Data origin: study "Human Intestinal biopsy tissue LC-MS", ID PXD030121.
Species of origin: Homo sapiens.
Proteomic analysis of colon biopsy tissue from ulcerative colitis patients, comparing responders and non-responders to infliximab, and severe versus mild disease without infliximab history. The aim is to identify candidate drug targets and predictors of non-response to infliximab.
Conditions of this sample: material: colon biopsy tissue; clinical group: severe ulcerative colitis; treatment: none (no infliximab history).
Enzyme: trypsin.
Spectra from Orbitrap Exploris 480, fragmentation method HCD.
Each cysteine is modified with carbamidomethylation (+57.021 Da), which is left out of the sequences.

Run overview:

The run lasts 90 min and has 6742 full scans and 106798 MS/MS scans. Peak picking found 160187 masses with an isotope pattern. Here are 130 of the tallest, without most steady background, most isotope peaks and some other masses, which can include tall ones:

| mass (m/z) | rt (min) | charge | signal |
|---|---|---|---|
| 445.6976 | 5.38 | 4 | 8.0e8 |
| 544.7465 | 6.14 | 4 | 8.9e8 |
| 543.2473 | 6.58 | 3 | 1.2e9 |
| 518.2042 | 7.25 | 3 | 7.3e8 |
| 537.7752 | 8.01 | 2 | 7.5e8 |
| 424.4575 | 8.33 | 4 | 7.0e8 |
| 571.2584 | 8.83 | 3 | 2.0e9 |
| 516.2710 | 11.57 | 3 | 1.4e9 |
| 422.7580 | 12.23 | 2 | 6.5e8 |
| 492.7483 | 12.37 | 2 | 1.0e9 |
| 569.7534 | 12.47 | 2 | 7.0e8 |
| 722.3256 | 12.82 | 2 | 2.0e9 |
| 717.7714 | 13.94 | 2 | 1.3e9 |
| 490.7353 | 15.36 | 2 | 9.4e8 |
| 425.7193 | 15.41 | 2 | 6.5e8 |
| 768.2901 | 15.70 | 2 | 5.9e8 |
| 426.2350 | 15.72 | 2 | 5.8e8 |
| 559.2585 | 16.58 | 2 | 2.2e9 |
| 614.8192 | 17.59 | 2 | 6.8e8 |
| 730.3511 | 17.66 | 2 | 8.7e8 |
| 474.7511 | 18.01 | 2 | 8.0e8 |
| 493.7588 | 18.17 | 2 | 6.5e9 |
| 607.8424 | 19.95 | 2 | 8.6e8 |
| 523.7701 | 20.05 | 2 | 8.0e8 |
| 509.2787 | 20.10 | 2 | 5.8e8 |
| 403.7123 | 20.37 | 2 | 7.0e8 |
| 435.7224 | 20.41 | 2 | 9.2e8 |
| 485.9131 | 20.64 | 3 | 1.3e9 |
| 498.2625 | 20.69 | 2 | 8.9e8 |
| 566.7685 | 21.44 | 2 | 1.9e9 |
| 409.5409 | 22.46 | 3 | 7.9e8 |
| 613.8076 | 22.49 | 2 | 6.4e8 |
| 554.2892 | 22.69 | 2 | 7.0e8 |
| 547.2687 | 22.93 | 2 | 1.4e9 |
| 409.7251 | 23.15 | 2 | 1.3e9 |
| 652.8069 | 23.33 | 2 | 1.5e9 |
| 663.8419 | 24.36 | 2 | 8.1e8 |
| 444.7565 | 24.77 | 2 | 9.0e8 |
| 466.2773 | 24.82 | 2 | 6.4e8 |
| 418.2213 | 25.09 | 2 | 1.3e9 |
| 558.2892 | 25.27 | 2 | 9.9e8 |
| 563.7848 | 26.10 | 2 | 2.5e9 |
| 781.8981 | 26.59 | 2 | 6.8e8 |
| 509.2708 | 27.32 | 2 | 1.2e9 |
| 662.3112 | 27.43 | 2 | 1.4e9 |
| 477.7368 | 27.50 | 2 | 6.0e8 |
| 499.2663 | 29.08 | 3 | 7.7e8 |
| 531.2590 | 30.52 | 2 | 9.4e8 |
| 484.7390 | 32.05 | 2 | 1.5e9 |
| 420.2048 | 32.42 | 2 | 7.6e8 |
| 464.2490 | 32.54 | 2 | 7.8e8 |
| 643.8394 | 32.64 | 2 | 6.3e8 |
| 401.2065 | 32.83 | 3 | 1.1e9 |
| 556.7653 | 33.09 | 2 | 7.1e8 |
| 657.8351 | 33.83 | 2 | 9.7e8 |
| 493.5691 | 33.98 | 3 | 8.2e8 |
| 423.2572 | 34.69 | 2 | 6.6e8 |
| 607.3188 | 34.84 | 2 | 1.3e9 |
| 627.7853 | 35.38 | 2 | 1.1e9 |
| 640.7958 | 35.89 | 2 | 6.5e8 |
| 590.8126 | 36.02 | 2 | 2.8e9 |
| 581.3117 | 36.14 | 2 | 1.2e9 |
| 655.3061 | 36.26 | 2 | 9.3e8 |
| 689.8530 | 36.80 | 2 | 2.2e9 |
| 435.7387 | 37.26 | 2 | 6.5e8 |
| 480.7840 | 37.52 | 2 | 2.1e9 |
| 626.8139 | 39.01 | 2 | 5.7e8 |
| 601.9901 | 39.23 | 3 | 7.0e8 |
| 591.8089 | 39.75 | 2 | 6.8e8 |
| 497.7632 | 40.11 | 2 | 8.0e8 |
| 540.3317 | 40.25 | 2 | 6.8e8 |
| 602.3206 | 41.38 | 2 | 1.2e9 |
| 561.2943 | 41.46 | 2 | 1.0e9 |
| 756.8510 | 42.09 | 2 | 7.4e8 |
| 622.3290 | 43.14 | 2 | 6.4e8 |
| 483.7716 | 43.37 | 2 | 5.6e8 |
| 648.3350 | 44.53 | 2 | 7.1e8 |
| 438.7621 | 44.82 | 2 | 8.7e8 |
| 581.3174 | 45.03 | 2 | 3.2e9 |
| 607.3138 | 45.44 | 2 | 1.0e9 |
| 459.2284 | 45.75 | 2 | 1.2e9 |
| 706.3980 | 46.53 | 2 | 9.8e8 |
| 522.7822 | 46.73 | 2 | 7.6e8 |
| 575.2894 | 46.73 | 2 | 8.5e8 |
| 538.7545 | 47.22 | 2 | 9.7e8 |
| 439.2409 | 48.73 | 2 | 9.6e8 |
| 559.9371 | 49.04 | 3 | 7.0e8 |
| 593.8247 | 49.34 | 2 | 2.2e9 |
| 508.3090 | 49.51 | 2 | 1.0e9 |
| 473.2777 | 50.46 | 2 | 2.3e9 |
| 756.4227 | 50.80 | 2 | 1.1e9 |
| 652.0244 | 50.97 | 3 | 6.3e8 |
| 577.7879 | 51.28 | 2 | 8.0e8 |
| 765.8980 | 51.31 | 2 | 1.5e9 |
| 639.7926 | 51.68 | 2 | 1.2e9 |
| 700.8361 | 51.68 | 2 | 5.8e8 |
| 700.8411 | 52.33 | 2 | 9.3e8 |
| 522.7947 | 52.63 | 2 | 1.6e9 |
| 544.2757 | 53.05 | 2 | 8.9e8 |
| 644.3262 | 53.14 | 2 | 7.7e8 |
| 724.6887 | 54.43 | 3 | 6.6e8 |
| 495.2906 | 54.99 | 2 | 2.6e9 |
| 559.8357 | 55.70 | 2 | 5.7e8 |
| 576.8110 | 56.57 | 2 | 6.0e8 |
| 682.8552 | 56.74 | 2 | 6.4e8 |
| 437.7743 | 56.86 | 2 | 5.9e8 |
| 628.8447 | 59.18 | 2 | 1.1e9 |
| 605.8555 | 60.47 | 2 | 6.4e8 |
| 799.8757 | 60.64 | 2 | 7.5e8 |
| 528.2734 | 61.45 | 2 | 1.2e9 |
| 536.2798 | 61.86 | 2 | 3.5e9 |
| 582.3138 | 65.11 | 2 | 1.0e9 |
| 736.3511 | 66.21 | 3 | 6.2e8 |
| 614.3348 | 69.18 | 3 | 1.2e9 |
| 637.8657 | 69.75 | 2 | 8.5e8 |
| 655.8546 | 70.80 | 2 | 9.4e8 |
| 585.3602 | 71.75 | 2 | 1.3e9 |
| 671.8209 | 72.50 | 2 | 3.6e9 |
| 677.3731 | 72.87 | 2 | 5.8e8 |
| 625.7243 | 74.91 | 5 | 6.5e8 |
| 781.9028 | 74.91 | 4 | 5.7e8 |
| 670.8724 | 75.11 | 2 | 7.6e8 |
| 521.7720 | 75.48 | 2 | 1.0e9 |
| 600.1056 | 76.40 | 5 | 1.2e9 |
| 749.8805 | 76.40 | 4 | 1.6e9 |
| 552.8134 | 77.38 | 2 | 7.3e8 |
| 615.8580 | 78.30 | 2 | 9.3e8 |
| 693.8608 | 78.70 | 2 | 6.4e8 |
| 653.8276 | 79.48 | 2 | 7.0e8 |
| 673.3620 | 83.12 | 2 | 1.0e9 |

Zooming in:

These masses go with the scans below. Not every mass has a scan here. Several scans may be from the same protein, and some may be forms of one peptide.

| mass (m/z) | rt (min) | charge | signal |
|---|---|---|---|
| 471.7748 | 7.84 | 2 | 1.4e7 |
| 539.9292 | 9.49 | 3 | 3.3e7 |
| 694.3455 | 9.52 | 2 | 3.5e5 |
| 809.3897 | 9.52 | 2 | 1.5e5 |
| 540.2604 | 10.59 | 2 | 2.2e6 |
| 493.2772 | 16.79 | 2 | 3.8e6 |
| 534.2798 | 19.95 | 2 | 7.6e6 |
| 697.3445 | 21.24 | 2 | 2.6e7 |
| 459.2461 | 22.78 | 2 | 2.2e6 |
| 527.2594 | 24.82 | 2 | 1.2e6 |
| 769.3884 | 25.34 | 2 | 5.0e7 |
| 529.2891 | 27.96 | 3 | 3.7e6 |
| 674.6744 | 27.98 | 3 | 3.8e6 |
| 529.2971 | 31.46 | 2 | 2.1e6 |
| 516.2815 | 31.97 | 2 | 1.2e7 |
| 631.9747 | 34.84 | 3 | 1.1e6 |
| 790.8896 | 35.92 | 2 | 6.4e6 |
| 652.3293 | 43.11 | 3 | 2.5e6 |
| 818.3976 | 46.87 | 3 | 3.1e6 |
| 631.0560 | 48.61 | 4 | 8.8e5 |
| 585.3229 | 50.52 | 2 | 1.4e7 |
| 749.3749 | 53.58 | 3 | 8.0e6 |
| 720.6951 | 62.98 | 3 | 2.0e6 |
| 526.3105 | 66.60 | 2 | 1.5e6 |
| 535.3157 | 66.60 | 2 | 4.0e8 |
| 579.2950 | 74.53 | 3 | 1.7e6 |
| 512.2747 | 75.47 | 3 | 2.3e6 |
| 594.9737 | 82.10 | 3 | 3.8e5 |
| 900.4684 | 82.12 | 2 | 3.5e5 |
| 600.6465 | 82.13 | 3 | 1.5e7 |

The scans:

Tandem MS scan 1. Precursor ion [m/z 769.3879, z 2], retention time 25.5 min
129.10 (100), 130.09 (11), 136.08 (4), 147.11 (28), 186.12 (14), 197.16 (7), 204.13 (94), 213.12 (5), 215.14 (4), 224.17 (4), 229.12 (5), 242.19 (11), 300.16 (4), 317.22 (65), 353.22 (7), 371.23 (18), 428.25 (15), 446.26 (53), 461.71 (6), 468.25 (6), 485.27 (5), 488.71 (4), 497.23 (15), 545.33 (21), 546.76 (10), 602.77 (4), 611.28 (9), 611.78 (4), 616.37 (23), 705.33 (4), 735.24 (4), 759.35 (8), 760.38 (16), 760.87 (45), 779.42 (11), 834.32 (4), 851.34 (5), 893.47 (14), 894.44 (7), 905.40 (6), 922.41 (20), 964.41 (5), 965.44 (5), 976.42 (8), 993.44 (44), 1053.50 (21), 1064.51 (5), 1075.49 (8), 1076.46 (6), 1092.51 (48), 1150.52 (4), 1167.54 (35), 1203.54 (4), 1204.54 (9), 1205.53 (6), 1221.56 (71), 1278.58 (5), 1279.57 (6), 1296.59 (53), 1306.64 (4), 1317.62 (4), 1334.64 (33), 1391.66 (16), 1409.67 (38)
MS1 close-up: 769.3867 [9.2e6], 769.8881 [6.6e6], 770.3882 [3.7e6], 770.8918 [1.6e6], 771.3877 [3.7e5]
Best hit: KIENCNYAVELGK (50%) or KLENCNYAVELGK (50%)
The sequence fits with Ile and with Leu.
Source protein: Plastin-2 (LCP1, P13796) (or a close relative)
Fragment assignments (top candidate): y1 (147.11), y2 (204.13), y3 (317.22), y4 (446.26), y5 (545.33), y6 (616.37), y7 (779.42), y8 (893.47), y9 (1053.50), y10 (1167.54), y11 (1296.59), y12 (1409.67), y12++ (705.33), b2 (242.19), b3 (371.23), b4 (485.27), b6 (759.35), b7 (922.41), b7++ (461.71), b8 (993.44), b8++ (497.23), b9 (1092.51), b9++ (546.76), b10 (1221.56), b10++ (611.28), b11 (1334.64), b12 (1391.66), y1-H2O (129.10), y1-NH3 (130.09), y2-H2O (186.12), y4-H2O (428.25), y10-NH3 (1150.52), y11-H2O (1278.58), y11-NH3 (1279.57), b2-H2O (224.17), b3-H2O (353.22), b4-NH3 (468.25), b8-NH3 (976.42), b8-NH3++ (488.71), b9-NH3 (1075.49), b10-H2O (1203.54), b10-NH3++ (602.77), b11-NH3 (1317.62), a9 (1064.51), a11 (1306.64), p-H2O++ (760.38), p-NH3++ (760.87), int. VE (229.12), int. AVE (300.16), Imm-Y (136.08)

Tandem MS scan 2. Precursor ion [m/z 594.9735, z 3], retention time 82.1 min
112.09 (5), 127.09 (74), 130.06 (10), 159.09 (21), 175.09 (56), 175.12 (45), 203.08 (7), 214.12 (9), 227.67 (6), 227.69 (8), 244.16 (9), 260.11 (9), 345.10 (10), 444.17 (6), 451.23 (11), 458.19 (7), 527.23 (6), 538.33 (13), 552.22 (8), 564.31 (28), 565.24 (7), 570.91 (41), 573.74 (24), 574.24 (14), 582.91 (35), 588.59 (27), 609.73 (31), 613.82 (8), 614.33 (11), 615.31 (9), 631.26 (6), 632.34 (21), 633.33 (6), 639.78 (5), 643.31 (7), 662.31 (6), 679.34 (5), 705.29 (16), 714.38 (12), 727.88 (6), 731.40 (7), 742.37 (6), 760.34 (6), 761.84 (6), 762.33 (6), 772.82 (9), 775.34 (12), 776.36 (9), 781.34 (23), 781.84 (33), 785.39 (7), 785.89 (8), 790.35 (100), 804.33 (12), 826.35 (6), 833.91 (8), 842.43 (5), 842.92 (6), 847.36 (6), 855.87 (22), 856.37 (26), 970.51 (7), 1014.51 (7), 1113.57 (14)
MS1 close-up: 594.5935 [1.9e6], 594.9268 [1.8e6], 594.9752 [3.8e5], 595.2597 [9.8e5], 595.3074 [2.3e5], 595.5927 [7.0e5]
Best hit: VNDDIIVN[Ammonia-loss]WVNETLR (70%)
Source protein: Plastin-2 (LCP1, P13796), if the peptide is right
Fragment assignments: y1 (175.12), y5 (632.34), y6 (731.40), y8 (1014.51), y9 (1113.57), y10++ (613.82), y12++ (727.88), y13++ (785.39), y14++ (842.43), b2 (214.12), b4 (444.17), y5-H2O (614.33), y5-NH3 (615.31), y6-NH3 (714.38), y14-NH3++ (833.91), Imm-R-NH3 (112.09), Imm-W (159.09), y13++ M+1 (785.89), y14++ M+1 (842.92)

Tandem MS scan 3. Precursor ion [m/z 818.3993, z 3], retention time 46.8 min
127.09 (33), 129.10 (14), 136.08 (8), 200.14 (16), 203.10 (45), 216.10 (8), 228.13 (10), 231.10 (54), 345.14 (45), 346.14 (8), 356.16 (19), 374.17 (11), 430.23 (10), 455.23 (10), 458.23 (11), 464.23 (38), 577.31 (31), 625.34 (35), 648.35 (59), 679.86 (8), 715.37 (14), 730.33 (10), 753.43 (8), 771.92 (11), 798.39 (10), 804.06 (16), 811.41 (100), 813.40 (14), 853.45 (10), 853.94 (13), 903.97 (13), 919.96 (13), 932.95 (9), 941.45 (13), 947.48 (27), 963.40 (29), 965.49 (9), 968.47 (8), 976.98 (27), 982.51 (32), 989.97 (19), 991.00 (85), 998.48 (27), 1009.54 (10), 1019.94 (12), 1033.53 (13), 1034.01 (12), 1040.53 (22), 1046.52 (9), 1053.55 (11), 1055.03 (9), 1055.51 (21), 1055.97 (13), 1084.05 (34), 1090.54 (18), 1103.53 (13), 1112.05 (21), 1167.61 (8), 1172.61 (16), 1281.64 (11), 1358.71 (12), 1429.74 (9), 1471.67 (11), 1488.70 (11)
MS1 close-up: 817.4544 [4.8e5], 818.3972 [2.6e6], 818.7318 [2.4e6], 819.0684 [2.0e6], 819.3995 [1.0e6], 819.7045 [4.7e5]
Best hit: TENLNDDEKLNNAK[Carbamyl]YAISMAR (90%)
Source protein: Plastin-2 (LCP1, P13796)
Fragment assignments: y4 (464.23), y5 (577.31), y6 (648.35), y7 (811.41), y8 (982.51), y9 (1053.55), y10 (1167.61), y11 (1281.64), y16++ (941.45), y17++ (998.48), y18++ (1055.03), y19++ (1112.05), b2 (231.10), b3 (345.14), b4 (458.23), b13 (1471.67), y8-NH3 (965.49), y16-NH3++ (932.95), y17-NH3++ (989.97), y18-NH3++ (1046.52), y19-NH3++ (1103.53), a2 (203.10), a4 (430.23), int. NL-CO (200.14), int. NL (228.13), Imm-Y (136.08)

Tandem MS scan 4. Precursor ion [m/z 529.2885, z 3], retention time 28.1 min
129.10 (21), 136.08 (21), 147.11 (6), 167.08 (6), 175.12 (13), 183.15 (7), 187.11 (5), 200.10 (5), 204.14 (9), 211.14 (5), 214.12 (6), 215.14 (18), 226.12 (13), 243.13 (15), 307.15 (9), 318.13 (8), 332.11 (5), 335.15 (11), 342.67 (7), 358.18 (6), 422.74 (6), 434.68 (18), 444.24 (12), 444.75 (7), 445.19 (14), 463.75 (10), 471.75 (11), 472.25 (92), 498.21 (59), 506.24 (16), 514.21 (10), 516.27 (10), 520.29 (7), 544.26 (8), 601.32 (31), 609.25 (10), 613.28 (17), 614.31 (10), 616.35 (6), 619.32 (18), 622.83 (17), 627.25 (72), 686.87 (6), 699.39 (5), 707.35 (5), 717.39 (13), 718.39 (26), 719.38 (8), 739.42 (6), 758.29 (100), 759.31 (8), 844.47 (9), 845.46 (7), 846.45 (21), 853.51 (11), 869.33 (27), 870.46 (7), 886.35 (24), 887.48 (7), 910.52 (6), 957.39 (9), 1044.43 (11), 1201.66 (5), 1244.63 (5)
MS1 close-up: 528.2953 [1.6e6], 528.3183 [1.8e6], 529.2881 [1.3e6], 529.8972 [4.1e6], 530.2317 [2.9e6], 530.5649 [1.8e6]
Best hit: VNKPPYPK[Carbamyl]LGGNMK (35%)
Source protein: Plastin-2 (LCP1, P13796), if the peptide is right
Fragment assignments: y1 (147.11), y5 (506.24), y6 (619.32), y8 (887.48), y8++ (444.24), y11 (1244.63), y11++ (622.83), y12++ (686.87), b2 (214.12), b6 (699.39), y1-H2O (129.10), y8-NH3 (870.46), y11-NH3++ (614.31), Imm-Y (136.08)

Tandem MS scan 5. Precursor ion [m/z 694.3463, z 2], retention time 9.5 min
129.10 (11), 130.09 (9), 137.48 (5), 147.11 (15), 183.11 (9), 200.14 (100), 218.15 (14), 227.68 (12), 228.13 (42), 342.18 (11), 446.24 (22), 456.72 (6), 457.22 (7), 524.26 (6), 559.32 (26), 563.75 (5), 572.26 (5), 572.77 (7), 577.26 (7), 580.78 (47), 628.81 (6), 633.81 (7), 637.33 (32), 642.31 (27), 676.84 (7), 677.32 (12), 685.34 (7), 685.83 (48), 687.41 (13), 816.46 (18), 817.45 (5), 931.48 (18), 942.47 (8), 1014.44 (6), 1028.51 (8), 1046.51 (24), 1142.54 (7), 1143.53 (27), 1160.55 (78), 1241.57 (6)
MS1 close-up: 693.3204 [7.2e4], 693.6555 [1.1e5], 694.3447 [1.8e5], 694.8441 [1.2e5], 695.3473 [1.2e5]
Best hit: NLNDDEKLNNAK (99%)
Source protein: Plastin-2 (LCP1, P13796)
Fragment assignments: y1 (147.11), y2 (218.15), y4 (446.24), y5 (559.32), y6 (687.41), y7 (816.46), y8 (931.48), y9 (1046.51), y10 (1160.55), y10++ (580.78), y11++ (637.33), b2 (228.13), b3 (342.18), b11 (1241.57), y1-H2O (129.10), y1-NH3 (130.09), y10-H2O (1142.54), y10-NH3 (1143.53), y10-NH3++ (572.26), y11-NH3++ (628.81), b10-NH3++ (577.26), a2 (200.14), p-H2O++ (685.34), p-NH3++ (685.83)

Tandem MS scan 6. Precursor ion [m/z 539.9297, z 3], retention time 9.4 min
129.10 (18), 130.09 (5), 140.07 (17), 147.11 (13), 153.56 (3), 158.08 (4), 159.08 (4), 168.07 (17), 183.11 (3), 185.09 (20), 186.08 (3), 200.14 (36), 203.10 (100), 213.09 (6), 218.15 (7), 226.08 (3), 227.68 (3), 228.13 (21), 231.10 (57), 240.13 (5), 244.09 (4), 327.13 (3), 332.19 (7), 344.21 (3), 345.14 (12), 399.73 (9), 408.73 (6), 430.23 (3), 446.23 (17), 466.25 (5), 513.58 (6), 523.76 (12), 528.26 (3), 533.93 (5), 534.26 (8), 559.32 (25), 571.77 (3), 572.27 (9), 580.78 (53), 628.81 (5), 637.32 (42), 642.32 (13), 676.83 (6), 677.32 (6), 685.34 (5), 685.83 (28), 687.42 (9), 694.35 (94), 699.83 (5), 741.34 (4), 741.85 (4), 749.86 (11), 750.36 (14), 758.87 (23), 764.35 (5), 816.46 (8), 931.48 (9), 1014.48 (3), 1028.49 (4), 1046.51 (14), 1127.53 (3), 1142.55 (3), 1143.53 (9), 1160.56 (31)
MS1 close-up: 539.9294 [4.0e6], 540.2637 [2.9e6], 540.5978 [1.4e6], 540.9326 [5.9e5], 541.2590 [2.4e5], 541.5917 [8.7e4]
Relative to scan 5, this peptide measures about 230.09 Da heavier. The peaks in common include scan 5's y5, y6, y7, y8, y9, y10, y10++ and y11++. Shifted by that mass: scan 5's b3 to 572.27 (b5 here).
Best hit: TENLNDDEKLNNAK (99%)
Source protein: Plastin-2 (LCP1, P13796)
Fragment assignments: y1 (147.11), y2 (218.15), y3 (332.19), y4 (446.23), y5 (559.32), y6 (687.42), y6++ (344.21), y7 (816.46), y7++ (408.73), y8 (931.48), y8++ (466.25), y9 (1046.51), y9++ (523.76), y10 (1160.56), y10++ (580.78), y11++ (637.32), y12++ (694.35), y13++ (758.87), b2 (231.10), b3 (345.14), b5 (572.27), y1-H2O (129.10), y1-NH3 (130.09), y2-H2O (200.14), y7-H2O++ (399.73), y9-H2O (1028.49), y10-H2O (1142.55), y10-NH3 (1143.53), y10-H2O++ (571.77), y11-NH3++ (628.81), y12-H2O++ (685.34), y12-NH3++ (685.83), y13-H2O++ (749.86), y13-NH3++ (750.36), b2-H2O (213.09), b3-H2O (327.13), a2 (203.10), p-H2O+++ (533.93), int. EN-H2O (226.08), int. NL (228.13), int. EN (244.09), p-H2O+++ M+1 (534.26)

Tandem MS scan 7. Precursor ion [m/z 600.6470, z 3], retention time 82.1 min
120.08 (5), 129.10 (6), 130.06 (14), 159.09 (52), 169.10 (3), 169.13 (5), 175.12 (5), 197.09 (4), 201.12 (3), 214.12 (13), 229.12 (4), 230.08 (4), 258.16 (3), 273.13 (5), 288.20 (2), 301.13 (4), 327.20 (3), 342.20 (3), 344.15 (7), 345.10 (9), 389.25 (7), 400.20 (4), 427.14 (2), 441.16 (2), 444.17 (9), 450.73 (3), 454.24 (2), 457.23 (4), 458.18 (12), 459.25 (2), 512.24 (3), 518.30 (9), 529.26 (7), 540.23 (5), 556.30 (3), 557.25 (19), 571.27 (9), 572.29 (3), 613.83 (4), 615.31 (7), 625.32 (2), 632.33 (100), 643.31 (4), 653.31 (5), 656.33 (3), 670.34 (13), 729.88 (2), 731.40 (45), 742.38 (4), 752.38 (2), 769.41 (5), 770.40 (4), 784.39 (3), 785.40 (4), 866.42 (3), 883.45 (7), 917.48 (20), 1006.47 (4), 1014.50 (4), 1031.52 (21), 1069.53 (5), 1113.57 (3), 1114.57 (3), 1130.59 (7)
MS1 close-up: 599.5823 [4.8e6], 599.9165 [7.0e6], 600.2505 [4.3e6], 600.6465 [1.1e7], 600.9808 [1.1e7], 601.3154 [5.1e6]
Best hit: VNDDIIVNWVNETLR (99%)
Source protein: Plastin-2 (LCP1, P13796)
Fragment assignments: y1 (175.12), y2 (288.20), y3 (389.25), y4 (518.30), y5 (632.33), y6 (731.40), y7 (917.48), y7++ (459.25), y8 (1031.52), y9 (1130.59), b2 (214.12), b4 (444.17), b5 (557.25), b6 (670.34), b7 (769.41), b8 (883.45), b9 (1069.53), y5-NH3 (615.31), y7-NH3++ (450.73), y8-NH3 (1014.50), y9-NH3 (1113.57), y10-NH3++ (613.83), y13-NH3++ (785.40), b2-NH3 (197.09), b4-NH3 (427.14), b5-NH3 (540.23), b6-NH3 (653.31), b7-NH3 (752.38), b8-NH3 (866.42), a5 (529.26), int. DI-CO (201.12), int. DI (229.12), int. ND (230.08), int. NW-CO (273.13), int. NW (301.13), int. IVN (327.20), int. DII (342.20), int. DDI (344.15), int. NDD (345.10), int. VNW (400.20), int. DDII (457.23), int. NDDI (458.18), Imm-W (159.09), y9-NH3 M+1 (1114.57)

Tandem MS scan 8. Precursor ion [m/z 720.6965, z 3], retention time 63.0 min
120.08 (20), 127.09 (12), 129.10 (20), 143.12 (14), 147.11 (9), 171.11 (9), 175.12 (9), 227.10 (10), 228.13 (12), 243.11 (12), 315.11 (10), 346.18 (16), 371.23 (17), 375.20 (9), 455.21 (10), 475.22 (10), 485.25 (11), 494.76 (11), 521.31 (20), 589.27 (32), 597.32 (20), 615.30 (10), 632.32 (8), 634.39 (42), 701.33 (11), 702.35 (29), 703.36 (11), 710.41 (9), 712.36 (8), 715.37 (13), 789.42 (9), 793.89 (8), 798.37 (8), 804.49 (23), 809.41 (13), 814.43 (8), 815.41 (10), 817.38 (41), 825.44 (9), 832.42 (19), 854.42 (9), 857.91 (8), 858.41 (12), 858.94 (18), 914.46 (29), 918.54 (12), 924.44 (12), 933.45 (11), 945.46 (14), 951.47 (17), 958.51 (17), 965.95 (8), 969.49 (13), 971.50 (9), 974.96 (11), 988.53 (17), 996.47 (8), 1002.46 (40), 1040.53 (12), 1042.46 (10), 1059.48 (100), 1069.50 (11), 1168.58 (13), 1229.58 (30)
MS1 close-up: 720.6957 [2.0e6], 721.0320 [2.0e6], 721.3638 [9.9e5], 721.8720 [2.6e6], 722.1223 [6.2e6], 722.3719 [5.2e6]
Best hit: NQAK[Carbamyl]FSLVGIGGQDLNEGNR (90%)
Source protein: Plastin-2 (LCP1, P13796)
Fragment assignments: y1 (175.12), y3 (346.18), y4 (475.22), y5 (589.27), y6 (702.35), y7 (817.38), y9 (1002.46), y10 (1059.48), y12 (1229.58), y12++ (615.30), b2 (243.11), b4 (485.25), b5 (632.32), b7 (832.42), b9 (988.53), b9++ (494.76), y10-NH3 (1042.46), y14-H2O++ (712.36), b6-H2O (701.33), b7-H2O (814.43), b7-NH3 (815.41), b8-NH3 (914.46), b9-NH3 (971.50), int. GI-CO (143.12), int. GI (171.11), int. LN (228.13), Imm-F (120.08)

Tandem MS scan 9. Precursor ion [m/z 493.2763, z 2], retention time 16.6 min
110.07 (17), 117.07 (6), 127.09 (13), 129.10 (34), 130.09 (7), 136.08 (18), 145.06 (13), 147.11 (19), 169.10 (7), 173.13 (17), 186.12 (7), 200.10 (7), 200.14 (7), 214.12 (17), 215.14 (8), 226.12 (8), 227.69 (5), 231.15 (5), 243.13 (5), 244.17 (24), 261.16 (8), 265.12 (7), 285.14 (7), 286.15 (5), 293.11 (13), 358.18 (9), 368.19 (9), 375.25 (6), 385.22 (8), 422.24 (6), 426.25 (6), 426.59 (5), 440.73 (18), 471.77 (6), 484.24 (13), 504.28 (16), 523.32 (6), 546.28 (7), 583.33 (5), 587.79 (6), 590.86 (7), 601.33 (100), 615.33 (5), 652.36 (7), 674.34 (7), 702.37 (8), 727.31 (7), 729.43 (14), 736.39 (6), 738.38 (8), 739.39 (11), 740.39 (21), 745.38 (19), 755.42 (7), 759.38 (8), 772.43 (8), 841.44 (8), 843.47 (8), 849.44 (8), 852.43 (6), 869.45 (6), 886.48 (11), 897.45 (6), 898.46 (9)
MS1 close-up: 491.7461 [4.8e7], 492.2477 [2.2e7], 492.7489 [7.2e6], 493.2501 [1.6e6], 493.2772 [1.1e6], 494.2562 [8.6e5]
Best hit: VNK[Carbamyl]PPYPK (90%)
Source protein: Plastin-2 (LCP1, P13796) (or a close relative)
Fragment assignments: y1 (147.11), y2 (244.17), y4 (504.28), y5 (601.33), y6 (772.43), y7 (886.48), b2 (214.12), b3 (385.22), y1-H2O (129.10), y1-NH3 (130.09), y7-NH3 (869.45), b3-NH3 (368.19), a2 (186.12), int. PPY (358.18), Imm-Y (136.08)

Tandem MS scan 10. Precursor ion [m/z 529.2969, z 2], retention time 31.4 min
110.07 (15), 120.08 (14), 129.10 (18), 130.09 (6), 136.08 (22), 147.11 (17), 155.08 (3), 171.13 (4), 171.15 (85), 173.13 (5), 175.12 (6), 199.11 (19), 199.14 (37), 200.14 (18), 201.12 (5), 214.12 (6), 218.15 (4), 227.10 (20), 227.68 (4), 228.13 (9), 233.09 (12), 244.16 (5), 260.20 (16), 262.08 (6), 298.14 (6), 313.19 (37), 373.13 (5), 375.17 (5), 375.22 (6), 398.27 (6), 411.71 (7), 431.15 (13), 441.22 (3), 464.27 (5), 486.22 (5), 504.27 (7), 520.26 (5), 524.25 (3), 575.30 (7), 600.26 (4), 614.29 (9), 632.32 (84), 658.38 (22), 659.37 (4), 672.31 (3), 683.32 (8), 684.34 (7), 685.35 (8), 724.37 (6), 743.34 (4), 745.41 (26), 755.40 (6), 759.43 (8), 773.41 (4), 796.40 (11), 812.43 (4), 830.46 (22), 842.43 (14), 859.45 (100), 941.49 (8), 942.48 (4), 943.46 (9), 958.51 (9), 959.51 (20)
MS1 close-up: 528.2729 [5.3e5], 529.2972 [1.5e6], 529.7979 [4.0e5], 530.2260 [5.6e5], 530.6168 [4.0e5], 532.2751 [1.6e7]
Best hit: VVNIGAEDLK (99%)
Source protein: Plastin-2 (LCP1, P13796)
Fragment assignments: y1 (147.11), y2 (260.20), y3 (375.22), y4 (504.27), y5 (575.30), y6 (632.32), y7 (745.41), y8 (859.45), y9 (958.51), b2 (199.14), b3 (313.19), y1-H2O (129.10), y1-NH3 (130.09), y8-NH3 (842.43), y9-NH3 (941.49), a2 (171.15), int. NI-CO (200.14), int. VN (214.12), int. NI (228.13), int. GAED (373.13)

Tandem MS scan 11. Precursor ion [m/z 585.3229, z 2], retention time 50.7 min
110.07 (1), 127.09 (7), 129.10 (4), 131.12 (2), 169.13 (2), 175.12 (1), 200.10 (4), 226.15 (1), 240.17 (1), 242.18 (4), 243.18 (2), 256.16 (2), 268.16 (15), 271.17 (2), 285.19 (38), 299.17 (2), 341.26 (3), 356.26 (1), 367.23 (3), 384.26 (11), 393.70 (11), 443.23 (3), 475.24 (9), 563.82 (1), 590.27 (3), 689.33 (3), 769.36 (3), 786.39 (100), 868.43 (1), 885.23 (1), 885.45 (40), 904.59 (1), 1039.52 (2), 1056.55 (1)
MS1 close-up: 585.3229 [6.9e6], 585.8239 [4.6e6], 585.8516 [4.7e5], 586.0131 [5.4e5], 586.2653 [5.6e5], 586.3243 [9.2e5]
Best hit: IK[Carbamyl]VPVDWNR (90%)
Source protein: Plastin-2 (LCP1, P13796)
Fragment assignments: y1 (175.12), y3 (475.24), y4 (590.27), y5 (689.33), y6 (786.39), y6++ (393.70), y7 (885.45), y7++ (443.23), y8 (1056.55), b2 (285.19), b3 (384.26), y6-NH3 (769.36), y7-NH3 (868.43), y8-NH3 (1039.52), b2-NH3 (268.16), b3-NH3 (367.23), a3 (356.26), int. K[Carbamyl]V-CO (243.18), int. K[Carbamyl]V (271.17)

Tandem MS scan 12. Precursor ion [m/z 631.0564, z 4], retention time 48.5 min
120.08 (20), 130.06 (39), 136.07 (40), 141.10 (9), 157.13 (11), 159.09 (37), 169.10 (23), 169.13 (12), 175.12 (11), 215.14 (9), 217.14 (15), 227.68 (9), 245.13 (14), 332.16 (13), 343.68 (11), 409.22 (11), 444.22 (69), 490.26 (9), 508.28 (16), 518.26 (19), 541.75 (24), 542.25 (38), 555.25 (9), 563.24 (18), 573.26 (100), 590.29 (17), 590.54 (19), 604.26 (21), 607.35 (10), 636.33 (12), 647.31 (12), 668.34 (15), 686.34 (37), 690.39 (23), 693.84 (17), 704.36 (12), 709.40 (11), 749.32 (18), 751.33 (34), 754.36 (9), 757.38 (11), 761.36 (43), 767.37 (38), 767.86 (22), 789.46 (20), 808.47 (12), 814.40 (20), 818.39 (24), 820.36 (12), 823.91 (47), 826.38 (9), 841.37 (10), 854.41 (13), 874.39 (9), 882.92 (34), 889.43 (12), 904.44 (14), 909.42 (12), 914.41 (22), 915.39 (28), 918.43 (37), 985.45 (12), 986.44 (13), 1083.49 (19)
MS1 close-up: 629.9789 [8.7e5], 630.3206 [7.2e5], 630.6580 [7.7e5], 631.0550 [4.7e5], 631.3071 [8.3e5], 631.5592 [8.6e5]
Best hit: YPALHKPENQDIDWGALEGET[Dehydrated]R (25%) or YPALHKPENQDIDWGALEGE[Dehydrated]TR (10%)
Too few site-determining ions to place the modification firmly.
Source protein: Plastin-2 (LCP1, P13796), if the peptide is right
Fragment assignments (top candidate): y1 (175.12), y4 (444.22), y5 (573.26), y6 (686.34), y6++ (343.68), y7 (757.38), y8 (814.40), y20+++ (754.36), y21++++ (590.29), b3 (332.16), b11++ (647.31), b13++ (761.36), b14++ (854.41), b15++ (882.92), b16++ (918.43), y5-H2O (555.25), y6-H2O (668.34), b15-NH3++ (874.39), b16-H2O++ (909.42), int. PA-CO (141.10), int. PA (169.10), Imm-Y (136.07), Imm-W (159.09), y21++++ M+1 (590.54)

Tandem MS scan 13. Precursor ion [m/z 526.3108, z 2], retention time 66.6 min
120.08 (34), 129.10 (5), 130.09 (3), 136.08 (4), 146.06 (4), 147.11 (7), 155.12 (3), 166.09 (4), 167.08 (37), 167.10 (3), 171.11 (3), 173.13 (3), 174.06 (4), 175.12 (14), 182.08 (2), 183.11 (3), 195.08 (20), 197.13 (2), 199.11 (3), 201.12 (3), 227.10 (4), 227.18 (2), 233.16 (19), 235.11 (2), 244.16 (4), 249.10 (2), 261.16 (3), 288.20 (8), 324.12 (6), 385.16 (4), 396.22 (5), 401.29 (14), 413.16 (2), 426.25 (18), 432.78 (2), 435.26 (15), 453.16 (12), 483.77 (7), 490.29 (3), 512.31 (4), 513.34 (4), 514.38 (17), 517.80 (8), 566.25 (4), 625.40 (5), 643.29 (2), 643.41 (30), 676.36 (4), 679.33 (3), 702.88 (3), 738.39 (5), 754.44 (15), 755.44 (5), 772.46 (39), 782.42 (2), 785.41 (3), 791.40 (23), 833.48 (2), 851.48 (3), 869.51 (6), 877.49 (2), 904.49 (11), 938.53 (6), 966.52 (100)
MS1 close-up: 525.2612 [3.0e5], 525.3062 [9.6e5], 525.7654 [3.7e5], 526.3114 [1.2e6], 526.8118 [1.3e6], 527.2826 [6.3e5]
Best hit: LS[Dehydrated]PEELLLR (85%)
Source protein: Plastin-2 (LCP1, P13796) (or a close relative)
Fragment assignments: y1 (175.12), y2 (288.20), y3 (401.29), y4 (514.38), y5 (643.41), y6 (772.46), y7 (869.51), y7++ (435.26), y8 (938.53), b2 (183.11), y5-H2O (625.40), y6-H2O (754.44), y7-H2O++ (426.25), a2 (155.12), p-NH3++ (517.80)

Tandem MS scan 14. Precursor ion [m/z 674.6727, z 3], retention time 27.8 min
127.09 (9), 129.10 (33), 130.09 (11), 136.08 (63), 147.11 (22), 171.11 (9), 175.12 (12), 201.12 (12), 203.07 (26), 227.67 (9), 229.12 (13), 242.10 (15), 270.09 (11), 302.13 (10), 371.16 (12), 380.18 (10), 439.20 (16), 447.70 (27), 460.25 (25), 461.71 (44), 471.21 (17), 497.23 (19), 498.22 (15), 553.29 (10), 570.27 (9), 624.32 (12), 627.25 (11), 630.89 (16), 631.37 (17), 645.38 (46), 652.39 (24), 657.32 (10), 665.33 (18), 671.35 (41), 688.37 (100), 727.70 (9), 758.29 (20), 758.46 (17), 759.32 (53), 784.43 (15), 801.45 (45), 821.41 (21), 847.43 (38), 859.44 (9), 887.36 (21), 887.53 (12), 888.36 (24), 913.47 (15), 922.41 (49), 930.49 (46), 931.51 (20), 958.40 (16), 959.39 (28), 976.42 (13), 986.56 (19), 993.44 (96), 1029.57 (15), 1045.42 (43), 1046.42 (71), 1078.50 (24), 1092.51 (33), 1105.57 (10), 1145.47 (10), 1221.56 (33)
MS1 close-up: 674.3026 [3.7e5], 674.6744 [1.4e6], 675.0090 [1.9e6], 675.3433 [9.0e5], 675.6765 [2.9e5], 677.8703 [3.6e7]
Best hit: KLENCNYAVELGK[Carbamyl]NQAK (90%)
Source protein: Plastin-2 (LCP1, P13796)
Fragment assignments: y1 (147.11), y4 (460.25), y6 (688.37), y7 (801.45), y8 (930.49), y9 (1029.57), b6++ (380.18), b7 (922.41), b7++ (461.71), b8 (993.44), b8++ (497.23), b9 (1092.51), b10 (1221.56), y1-H2O (129.10), y1-NH3 (130.09), y2-NH3 (201.12), y6-NH3 (671.35), y7-NH3 (784.43), y8-NH3 (913.47), b8-NH3 (976.42), int. AV (171.11), int. VE (229.12), Imm-Y (136.08)

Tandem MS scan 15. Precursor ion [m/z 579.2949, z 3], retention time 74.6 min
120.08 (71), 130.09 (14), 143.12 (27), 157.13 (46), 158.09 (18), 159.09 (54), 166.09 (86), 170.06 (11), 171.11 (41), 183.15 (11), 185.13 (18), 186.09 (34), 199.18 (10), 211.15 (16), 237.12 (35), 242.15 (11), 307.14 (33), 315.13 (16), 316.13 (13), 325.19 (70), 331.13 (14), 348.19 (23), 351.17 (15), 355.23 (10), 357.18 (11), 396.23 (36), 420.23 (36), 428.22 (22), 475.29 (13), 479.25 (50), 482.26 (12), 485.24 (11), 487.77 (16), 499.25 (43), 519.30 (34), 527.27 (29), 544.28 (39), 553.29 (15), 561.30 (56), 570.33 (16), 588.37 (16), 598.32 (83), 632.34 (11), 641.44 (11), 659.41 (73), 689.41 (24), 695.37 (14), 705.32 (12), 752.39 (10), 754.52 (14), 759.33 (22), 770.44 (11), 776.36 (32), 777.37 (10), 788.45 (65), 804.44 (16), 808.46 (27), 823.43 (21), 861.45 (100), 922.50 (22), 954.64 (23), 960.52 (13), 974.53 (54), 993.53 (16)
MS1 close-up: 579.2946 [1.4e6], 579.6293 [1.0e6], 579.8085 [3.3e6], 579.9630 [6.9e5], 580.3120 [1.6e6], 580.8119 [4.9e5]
Best hit: TNDLFNAVGDGIVLCK (99%)
Source protein: Plastin-2 (LCP1, P13796)
Fragment assignments: y2 (307.14), y3 (420.23), y4 (519.30), y6 (689.41), y7 (804.44), y8 (861.45), y9 (960.52), b3 (331.13), b6 (705.32), b7 (776.36), y1-NH3 (130.09), y14-NH3++ (752.39), b7-NH3 (759.33), Imm-F (120.08)

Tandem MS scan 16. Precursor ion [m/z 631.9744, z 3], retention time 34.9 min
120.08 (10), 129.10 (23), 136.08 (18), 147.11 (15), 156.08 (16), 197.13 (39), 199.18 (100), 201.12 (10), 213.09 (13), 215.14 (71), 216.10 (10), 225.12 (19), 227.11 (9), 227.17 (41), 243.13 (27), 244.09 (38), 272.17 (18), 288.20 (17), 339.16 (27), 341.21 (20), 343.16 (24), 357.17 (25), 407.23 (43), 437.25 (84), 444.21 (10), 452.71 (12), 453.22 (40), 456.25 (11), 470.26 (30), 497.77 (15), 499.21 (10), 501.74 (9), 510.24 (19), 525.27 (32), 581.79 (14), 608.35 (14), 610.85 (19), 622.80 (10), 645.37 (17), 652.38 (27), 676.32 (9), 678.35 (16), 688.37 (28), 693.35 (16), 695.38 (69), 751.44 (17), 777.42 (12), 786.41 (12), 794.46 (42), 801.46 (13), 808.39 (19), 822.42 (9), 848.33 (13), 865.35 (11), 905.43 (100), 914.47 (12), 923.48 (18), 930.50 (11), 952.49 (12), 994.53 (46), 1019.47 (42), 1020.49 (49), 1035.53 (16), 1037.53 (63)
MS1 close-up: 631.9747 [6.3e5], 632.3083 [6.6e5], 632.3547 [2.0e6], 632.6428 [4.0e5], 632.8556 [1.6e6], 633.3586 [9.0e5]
Best hit: LENCNYAVELGK[Carbamyl]NQAK (35%)
Source protein: Plastin-2 (LCP1, P13796), if the peptide is right
Fragment assignments: y1 (147.11), y6 (688.37), y7 (801.46), y8 (930.50), b2 (243.13), b3 (357.17), b7 (865.35), y1-H2O (129.10), y2-NH3 (201.12), b2-H2O (225.12), b3-H2O (339.16), b7-NH3 (848.33), a2 (215.14), Imm-Y (136.08)

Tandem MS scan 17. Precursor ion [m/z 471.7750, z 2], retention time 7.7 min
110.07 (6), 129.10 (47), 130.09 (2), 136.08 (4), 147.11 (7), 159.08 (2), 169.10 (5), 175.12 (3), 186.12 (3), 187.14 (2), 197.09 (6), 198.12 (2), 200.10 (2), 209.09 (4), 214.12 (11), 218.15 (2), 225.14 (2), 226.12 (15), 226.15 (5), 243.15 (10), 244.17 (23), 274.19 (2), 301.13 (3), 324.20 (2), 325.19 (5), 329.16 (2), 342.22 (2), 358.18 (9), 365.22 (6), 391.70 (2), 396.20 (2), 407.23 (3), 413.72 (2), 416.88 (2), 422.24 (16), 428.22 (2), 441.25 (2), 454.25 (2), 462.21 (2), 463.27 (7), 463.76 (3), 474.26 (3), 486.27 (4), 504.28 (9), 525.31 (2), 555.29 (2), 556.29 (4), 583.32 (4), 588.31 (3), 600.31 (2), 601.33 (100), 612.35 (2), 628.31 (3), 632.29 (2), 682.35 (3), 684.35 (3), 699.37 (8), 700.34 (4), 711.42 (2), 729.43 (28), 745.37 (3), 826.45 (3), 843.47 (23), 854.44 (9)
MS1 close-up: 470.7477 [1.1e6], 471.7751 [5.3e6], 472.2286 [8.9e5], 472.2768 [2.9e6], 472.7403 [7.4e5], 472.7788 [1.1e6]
Relative to scan 9, this peptide measures about 43.00 Da lighter. Shared peaks include scan 9's b2, y1, y2, y4 and y5. Shifted by that mass: scan 9's b3 to 342.22, y6 to 729.43, y7 to 843.47.
Best hit: VNKPPYPK (99%)
Source protein: Plastin-2 (LCP1, P13796) (or a close relative)
Fragment assignments: y1 (147.11), y2 (244.17), y3 (407.23), y4 (504.28), y5 (601.33), y6 (729.43), y6++ (365.22), y7 (843.47), y7++ (422.24), b2 (214.12), b3 (342.22), y1-H2O (129.10), y1-NH3 (130.09), y2-H2O (226.15), y4-H2O (486.27), y7-NH3 (826.45), y7-NH3++ (413.72), b2-NH3 (197.09), b3-H2O (324.20), b3-NH3 (325.19), b6-NH3 (682.35), a2 (186.12), int. NK (243.15), int. PPY (358.18), Imm-Y (136.08)

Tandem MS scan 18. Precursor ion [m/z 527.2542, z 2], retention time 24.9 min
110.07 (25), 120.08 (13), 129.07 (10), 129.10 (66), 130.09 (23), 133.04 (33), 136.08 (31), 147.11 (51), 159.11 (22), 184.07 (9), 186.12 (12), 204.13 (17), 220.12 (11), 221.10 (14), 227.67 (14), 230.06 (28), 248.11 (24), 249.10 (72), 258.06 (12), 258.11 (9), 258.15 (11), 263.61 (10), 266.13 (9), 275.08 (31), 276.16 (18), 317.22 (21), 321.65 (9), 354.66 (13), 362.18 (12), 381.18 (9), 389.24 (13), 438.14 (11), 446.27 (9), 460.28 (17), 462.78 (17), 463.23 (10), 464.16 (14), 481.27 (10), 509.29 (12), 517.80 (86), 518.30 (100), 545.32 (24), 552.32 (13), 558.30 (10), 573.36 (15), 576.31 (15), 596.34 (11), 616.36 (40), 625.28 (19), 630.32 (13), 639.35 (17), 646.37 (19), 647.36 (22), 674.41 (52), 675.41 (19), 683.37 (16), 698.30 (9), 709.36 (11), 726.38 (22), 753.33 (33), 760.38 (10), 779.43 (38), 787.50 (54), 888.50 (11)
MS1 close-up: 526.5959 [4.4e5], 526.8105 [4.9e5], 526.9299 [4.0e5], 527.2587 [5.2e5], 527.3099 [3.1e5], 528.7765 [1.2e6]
Best hit: CNYAVELGK (99%)
Source protein: Plastin-2 (LCP1, P13796) (or a close relative)
Fragment assignments: y1 (147.11), y2 (204.13), y3 (317.22), y4 (446.27), y5 (545.32), y6 (616.36), y7 (779.43), b2 (275.08), b3 (438.14), y1-H2O (129.10), y1-NH3 (130.09), y2-H2O (186.12), b2-NH3 (258.06), a1 (133.04), Imm-Y (136.08)

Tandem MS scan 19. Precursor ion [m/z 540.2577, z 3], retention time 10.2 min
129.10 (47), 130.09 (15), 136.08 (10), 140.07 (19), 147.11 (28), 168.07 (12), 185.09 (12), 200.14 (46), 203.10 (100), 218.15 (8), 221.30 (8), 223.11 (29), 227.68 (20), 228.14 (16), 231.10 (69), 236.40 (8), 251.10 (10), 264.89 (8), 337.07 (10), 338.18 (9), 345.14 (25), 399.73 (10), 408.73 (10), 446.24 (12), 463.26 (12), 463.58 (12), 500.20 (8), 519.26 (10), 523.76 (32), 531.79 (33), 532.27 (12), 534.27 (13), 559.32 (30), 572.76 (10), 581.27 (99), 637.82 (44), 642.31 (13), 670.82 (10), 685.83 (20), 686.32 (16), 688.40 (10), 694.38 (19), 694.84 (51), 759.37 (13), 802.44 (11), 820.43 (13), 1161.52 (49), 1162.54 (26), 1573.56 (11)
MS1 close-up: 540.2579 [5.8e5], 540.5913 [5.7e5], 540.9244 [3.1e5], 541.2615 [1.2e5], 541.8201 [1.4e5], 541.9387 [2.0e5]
Compared with scan 6, the neutral mass is about 0.98 Da heavier. Shared peaks include scan 6's b2, b3, y1, y2, y4, y5, y7++ and y9++. Moved by the same mass, divided by the ion's charge: scan 6's y10++ to 581.27, y11++ to 637.82, y12++ to 694.84, y13++ to 759.37.
Best hit: TENLN[Deamidated]DDEKLNNAK (99%)
Source protein: Plastin-2 (LCP1, P13796)
Fragment assignments: y1 (147.11), y2 (218.15), y4 (446.24), y5 (559.32), y7++ (408.73), y9++ (523.76), y10++ (581.27), y11++ (637.82), y12++ (694.84), y13++ (759.37), b2 (231.10), b3 (345.14), y1-H2O (129.10), y1-NH3 (130.09), y2-H2O (200.14), y7-H2O++ (399.73), y10-NH3++ (572.76), y12-H2O++ (685.83), y12-NH3++ (686.32), a2 (203.10), int. NL (228.14)

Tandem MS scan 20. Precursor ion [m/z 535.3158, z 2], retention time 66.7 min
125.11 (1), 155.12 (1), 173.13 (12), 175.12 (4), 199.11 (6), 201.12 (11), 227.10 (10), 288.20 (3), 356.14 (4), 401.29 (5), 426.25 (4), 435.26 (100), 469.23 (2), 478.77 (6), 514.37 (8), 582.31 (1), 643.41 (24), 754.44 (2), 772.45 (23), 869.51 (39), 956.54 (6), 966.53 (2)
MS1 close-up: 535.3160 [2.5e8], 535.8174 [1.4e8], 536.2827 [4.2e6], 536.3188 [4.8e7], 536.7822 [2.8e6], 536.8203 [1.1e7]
Relative to scan 13, the neutral mass is about 18.01 Da heavier. Recurring here: that scan's y1, y2, y3, y4, y5, y6, y7 and y7++. Moved by the same mass: that scan's b2 to 201.12, y8 to 956.54.
Best hit: LSPEELLLR (99%)
Source protein: Plastin-2 (LCP1, P13796) (or a close relative)
Fragment assignments: y1 (175.12), y2 (288.20), y3 (401.29), y4 (514.37), y5 (643.41), y6 (772.45), y7 (869.51), y7++ (435.26), y8 (956.54), y8++ (478.77), b2 (201.12), y6-H2O (754.44), y7-H2O++ (426.25), a2 (173.13), int. PE-CO (199.11), int. PE (227.10), int. PEE (356.14), int. PEEL (469.23), int. PEELL (582.31)

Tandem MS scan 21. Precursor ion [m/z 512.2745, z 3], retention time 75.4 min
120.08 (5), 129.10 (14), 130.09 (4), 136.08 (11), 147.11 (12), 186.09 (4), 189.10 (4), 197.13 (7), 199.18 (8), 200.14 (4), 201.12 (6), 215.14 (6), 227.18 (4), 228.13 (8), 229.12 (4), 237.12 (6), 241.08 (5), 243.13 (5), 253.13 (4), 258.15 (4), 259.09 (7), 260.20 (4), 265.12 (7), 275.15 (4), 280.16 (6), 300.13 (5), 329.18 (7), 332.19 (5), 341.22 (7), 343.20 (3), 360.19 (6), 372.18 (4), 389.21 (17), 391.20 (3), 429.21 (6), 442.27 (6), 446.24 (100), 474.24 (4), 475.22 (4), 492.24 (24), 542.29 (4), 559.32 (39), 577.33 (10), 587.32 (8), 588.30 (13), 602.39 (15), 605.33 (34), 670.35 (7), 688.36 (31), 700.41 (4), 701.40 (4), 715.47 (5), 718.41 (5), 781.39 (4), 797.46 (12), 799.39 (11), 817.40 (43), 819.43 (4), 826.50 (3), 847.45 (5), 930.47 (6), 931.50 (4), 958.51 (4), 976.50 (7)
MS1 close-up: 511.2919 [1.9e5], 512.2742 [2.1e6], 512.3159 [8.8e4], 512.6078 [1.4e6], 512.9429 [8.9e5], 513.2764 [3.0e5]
Best hit: YTLNILEEIGGGQK (99%)
Source protein: Plastin-2 (LCP1, P13796)
Fragment assignments: y1 (147.11), y3 (332.19), y4 (389.21), y5 (446.24), y6 (559.32), y6++ (280.16), y7 (688.36), y8 (817.40), b2 (265.12), b4 (492.24), b5 (605.33), b6 (718.41), b7 (847.45), b8 (976.50), y1-H2O (129.10), y1-NH3 (130.09), y2-NH3 (258.15), y5-NH3 (429.21), y6-NH3 (542.29), y7-H2O (670.35), y8-H2O (799.39), b3-H2O (360.19), b4-H2O (474.24), b4-NH3 (475.22), b5-H2O (587.32), b5-NH3 (588.30), b6-H2O (700.41), a2 (237.12), a5 (577.33), int. GQ (186.09), int. TL-H2O (197.13), int. IL-CO (199.18), int. LN-CO (200.14), int. TL (215.14), int. IL (227.18), int. LN (228.13), int. EE-H2O (241.08), int. LE (243.13), int. EE (259.09), int. GGGQ (300.13), int. TLN (329.18), int. LNI (341.22), int. LEE (372.18), int. TLNI (442.27), Imm-Y (136.08)

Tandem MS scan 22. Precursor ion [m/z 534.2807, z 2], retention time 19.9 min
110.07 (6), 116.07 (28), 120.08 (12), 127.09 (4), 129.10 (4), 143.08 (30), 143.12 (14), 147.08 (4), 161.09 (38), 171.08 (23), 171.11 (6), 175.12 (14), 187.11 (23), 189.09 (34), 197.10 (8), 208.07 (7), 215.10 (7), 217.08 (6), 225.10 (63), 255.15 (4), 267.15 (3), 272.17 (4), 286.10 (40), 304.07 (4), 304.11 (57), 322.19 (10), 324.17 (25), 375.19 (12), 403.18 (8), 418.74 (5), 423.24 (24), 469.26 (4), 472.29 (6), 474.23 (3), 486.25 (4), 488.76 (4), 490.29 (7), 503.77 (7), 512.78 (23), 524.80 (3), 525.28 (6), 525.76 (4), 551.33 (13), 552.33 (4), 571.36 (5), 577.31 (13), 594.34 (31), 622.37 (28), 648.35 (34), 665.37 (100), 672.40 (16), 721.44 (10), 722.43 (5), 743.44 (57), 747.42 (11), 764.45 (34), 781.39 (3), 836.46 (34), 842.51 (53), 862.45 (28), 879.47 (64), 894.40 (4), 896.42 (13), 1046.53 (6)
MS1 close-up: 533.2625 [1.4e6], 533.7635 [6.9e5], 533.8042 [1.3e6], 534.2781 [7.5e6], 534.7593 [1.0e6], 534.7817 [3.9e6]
Best hit: STDVAK[Carbamyl]TFR (90%)
Source protein: Plastin-2 (LCP1, P13796)
Fragment assignments: y1 (175.12), y2 (322.19), y3 (423.24), y4 (594.34), y5 (665.37), y6 (764.45), y7 (879.47), b2 (189.09), b3 (304.11), b4 (403.18), b5 (474.23), y4-NH3 (577.31), y5-NH3 (648.35), y6-NH3 (747.42), y7-NH3 (862.45), b2-H2O (171.08), b3-H2O (286.10), a2 (161.09), p-H2O++ (525.28), int. VA-CO (143.12), int. VA (171.11), int. DV-CO (187.11), int. DV (215.10), int. TD (217.08), Imm-F (120.08)

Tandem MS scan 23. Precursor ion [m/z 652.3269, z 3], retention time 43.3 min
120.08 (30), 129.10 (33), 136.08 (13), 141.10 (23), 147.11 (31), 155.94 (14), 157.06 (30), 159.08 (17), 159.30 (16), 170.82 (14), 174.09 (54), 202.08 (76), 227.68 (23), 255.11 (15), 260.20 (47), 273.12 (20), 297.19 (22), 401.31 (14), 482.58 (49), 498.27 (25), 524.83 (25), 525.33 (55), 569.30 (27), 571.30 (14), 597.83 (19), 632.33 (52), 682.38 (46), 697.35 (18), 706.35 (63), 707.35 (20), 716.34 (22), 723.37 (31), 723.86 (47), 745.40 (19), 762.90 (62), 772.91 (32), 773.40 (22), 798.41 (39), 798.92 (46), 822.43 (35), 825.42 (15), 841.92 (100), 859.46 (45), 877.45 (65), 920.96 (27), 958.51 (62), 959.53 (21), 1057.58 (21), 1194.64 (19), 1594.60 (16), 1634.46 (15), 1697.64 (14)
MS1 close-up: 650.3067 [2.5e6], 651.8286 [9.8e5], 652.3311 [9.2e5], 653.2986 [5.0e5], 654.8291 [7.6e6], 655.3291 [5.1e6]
Relative to scan 10, this peptide measures about 897.38 Da heavier. The peaks in common include that scan's y1, y2, y6, y7, y8 and y9.
Best hit: NSASAIGCHVVNIGAEDLK (99%)
Source protein: Plastin-2 (LCP1, P13796)
Fragment assignments: y1 (147.11), y2 (260.20), y6 (632.33), y7 (745.40), y8 (859.46), y9 (958.51), y10 (1057.58), y11 (1194.64), y11++ (597.83), y13++ (706.35), y14++ (762.90), y15++ (798.41), y16++ (841.92), y17++ (877.45), y18++ (920.96), b2 (202.08), b3 (273.12), y1-H2O (129.10), y13-H2O++ (697.35), b3-H2O (255.11), a2 (174.09), int. SA (159.08), y15++ M+1 (798.92)

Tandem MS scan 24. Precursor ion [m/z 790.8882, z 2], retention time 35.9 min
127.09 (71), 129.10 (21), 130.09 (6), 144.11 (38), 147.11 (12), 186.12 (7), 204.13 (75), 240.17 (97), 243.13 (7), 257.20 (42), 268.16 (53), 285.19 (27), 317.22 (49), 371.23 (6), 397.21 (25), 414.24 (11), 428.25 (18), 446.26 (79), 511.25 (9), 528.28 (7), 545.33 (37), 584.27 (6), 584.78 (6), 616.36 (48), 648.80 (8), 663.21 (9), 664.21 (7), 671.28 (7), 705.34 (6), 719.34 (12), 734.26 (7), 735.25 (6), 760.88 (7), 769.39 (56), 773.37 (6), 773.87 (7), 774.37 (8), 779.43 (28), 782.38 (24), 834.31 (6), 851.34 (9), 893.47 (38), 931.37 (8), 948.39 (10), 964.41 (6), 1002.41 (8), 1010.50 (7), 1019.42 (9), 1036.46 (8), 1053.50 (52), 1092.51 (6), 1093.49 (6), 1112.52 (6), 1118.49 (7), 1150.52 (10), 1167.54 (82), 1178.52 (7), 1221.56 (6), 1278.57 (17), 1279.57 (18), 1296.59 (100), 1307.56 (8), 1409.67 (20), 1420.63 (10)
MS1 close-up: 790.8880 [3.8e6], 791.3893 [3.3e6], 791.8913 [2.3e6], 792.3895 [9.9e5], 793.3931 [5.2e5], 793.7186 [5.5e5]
Compared with scan 18, this peptide measures about 527.27 Da heavier. Recurring here: scan 18's y1, y2, y3, y4, y5, y6 and y7.
Best hit: K[Carbamyl]IENCNYAVELGK (50%) or [Carbamyl]-KLENCNYAVELGK (30%) or [Carbamyl]-KIENCNYAVELGK (10%)
Source protein: Plastin-2 (LCP1, P13796) (or a close relative)
Fragment assignments (top candidate): y1 (147.11), y2 (204.13), y3 (317.22), y4 (446.26), y5 (545.33), y6 (616.36), y7 (779.43), y8 (893.47), y9 (1053.50), y10 (1167.54), y10++ (584.27), y11 (1296.59), y11++ (648.80), y12 (1409.67), y12++ (705.34), b2 (285.19), b3 (414.24), b4 (528.28), y1-H2O (129.10), y1-NH3 (130.09), y2-H2O (186.12), y4-H2O (428.25), y10-NH3 (1150.52), y11-H2O (1278.57), y11-NH3 (1279.57), b2-NH3 (268.16), b3-NH3 (397.21), b4-NH3 (511.25), b5-NH3 (671.28), b7-NH3 (948.39), b8-NH3 (1019.42), b9-NH3 (1118.49), a1 (144.11), a2 (257.20), p-NH3++ (782.38), int. IE (243.13), y10++ M+1 (584.78)

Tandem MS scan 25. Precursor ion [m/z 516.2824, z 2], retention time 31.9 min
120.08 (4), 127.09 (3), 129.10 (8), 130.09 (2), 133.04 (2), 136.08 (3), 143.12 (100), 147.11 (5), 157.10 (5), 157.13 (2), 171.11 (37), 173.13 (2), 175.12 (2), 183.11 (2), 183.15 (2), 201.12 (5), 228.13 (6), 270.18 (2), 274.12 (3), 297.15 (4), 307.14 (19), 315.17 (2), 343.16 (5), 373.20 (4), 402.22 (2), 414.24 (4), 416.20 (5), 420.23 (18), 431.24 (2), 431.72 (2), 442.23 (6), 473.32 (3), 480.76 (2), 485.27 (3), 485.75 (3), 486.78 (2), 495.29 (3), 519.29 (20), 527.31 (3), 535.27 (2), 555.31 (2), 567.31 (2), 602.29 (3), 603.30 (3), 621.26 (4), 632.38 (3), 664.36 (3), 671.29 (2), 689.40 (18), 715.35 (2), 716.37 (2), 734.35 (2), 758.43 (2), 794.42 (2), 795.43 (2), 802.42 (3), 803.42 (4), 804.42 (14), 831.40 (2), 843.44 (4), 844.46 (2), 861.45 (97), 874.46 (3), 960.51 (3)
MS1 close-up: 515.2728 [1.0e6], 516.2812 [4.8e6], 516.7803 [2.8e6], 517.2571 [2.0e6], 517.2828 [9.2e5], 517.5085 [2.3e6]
Compared with scan 15, this peptide measures about 704.31 Da lighter. The peaks in common include scan 15's y2, y3, y4, y6, y7, y8 and y9.
Best hit: AVGDGIVLCK (99%)
Source protein: Plastin-2 (LCP1, P13796) (or a close relative)
Fragment assignments: y1 (147.11), y2 (307.14), y3 (420.23), y4 (519.29), y5 (632.38), y6 (689.40), y7 (804.42), y8 (861.45), y9 (960.51), y9++ (480.76), b2 (171.11), b3 (228.13), b4 (343.16), y1-H2O (129.10), y1-NH3 (130.09), y3-H2O (402.22), y8-H2O (843.44), a2 (143.12), a4 (315.17), int. VG (157.10), int. GIV (270.18), int. LC (274.12), Imm-C(cam) (133.04)

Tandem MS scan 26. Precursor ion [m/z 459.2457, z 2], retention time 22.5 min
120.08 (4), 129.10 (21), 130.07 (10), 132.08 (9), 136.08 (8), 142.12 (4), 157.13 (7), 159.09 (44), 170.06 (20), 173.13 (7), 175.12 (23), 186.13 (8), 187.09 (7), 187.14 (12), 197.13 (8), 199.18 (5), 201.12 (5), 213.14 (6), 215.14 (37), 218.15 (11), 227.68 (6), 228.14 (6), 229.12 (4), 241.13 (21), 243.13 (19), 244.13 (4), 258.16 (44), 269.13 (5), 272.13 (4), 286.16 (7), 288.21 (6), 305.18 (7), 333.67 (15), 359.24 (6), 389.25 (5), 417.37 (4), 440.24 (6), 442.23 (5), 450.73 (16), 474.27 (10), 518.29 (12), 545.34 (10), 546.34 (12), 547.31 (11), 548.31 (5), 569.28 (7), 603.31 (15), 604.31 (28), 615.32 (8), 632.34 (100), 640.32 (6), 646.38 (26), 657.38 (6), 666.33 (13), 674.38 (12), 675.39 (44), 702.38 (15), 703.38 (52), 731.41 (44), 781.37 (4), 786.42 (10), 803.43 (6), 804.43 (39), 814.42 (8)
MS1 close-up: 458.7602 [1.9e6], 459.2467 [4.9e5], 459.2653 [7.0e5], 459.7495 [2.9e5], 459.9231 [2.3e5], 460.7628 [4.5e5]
Against scan 7, the neutral mass is about 882.44 Da lighter. Recurring here: that scan's y1, y2, y3, y4, y5 and y6.
Best hit: WVNETLR (99%)
Source protein: Plastin-2 (LCP1, P13796)
Fragment assignments: y1 (175.12), y2 (288.21), y3 (389.25), y4 (518.29), y5 (632.34), y6 (731.41), b2 (286.16), y5-NH3 (615.32), a2 (258.16), p-NH3++ (450.73), Imm-W (159.09)

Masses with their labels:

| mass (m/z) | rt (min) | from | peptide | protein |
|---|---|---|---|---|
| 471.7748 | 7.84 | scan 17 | VNKPPYPK | LCP1 (or a close relative) |
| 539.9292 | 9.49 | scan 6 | TENLNDDEKLNNAK | LCP1 |
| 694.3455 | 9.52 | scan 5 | NLNDDEKLNNAK | LCP1 |
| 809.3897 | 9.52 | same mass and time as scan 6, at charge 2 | TENLNDDEKLNNAK | LCP1 |
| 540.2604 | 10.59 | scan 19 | TENLN[Deamidated]DDEKLNNAK | LCP1 |
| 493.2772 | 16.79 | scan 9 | VNK[Carbamyl]PPYPK | LCP1 (or a close relative) |
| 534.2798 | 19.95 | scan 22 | STDVAK[Carbamyl]TFR | LCP1 |
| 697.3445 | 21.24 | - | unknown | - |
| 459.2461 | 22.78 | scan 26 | WVNETLR | LCP1 |
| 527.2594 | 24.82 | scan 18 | CNYAVELGK | LCP1 (or a close relative) |
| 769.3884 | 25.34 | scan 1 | KIENCNYAVELGK (I or L uncertain) | LCP1 (or a close relative) |
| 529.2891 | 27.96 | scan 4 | VNKPPYPK[Carbamyl]LGGNMK (only a guess) | LCP1, if the peptide is right |
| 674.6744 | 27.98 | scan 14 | KLENCNYAVELGK[Carbamyl]NQAK | LCP1 |
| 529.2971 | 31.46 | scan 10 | VVNIGAEDLK | LCP1 |
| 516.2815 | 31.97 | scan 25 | AVGDGIVLCK | LCP1 (or a close relative) |
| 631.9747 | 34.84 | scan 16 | LENCNYAVELGK[Carbamyl]NQAK (only a guess) | LCP1, if the peptide is right |
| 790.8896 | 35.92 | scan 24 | K[Carbamyl]IENCNYAVELGK (site uncertain) | LCP1 (or a close relative) |
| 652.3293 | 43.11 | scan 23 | NSASAIGCHVVNIGAEDLK | LCP1 |
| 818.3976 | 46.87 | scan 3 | TENLNDDEKLNNAK[Carbamyl]YAISMAR | LCP1 |
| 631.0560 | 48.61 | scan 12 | YPALHKPENQDIDWGALEGET[Dehydrated]R (only a guess) | LCP1, if the peptide is right |
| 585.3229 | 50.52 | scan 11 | IK[Carbamyl]VPVDWNR | LCP1 |
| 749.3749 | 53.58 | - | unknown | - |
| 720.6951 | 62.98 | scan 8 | NQAK[Carbamyl]FSLVGIGGQDLNEGNR | LCP1 |
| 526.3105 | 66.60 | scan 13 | LS[Dehydrated]PEELLLR | LCP1 (or a close relative) |
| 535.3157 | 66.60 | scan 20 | LSPEELLLR | LCP1 (or a close relative) |
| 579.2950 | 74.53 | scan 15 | TNDLFNAVGDGIVLCK | LCP1 |
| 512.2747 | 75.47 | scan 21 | YTLNILEEIGGGQK | LCP1 |
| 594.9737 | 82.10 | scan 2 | VNDDIIVN[Ammonia-loss]WVNETLR (uncertain) | LCP1, if the peptide is right |
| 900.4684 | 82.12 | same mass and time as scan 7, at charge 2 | VNDDIIVNWVNETLR | LCP1 |
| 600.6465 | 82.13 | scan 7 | VNDDIIVNWVNETLR | LCP1 |

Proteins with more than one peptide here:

- Scans 1, 3, 5, 6, 7, 8, 9, 10, 11, 13, 14, 15, 17, 18, 19, 20, 21, 22, 23, 24, 25 and 26: 18 peptides of Plastin-2 (LCP1, P13796). These scans cover residues 83-91, 150-165, 199-217, 264-272, 433-449, 456-488, 502-530 and 571-591 of its 627 residues. 5 of the peptides could also come from a close relative. Scans 2, 4, 12 and 16 may belong here too.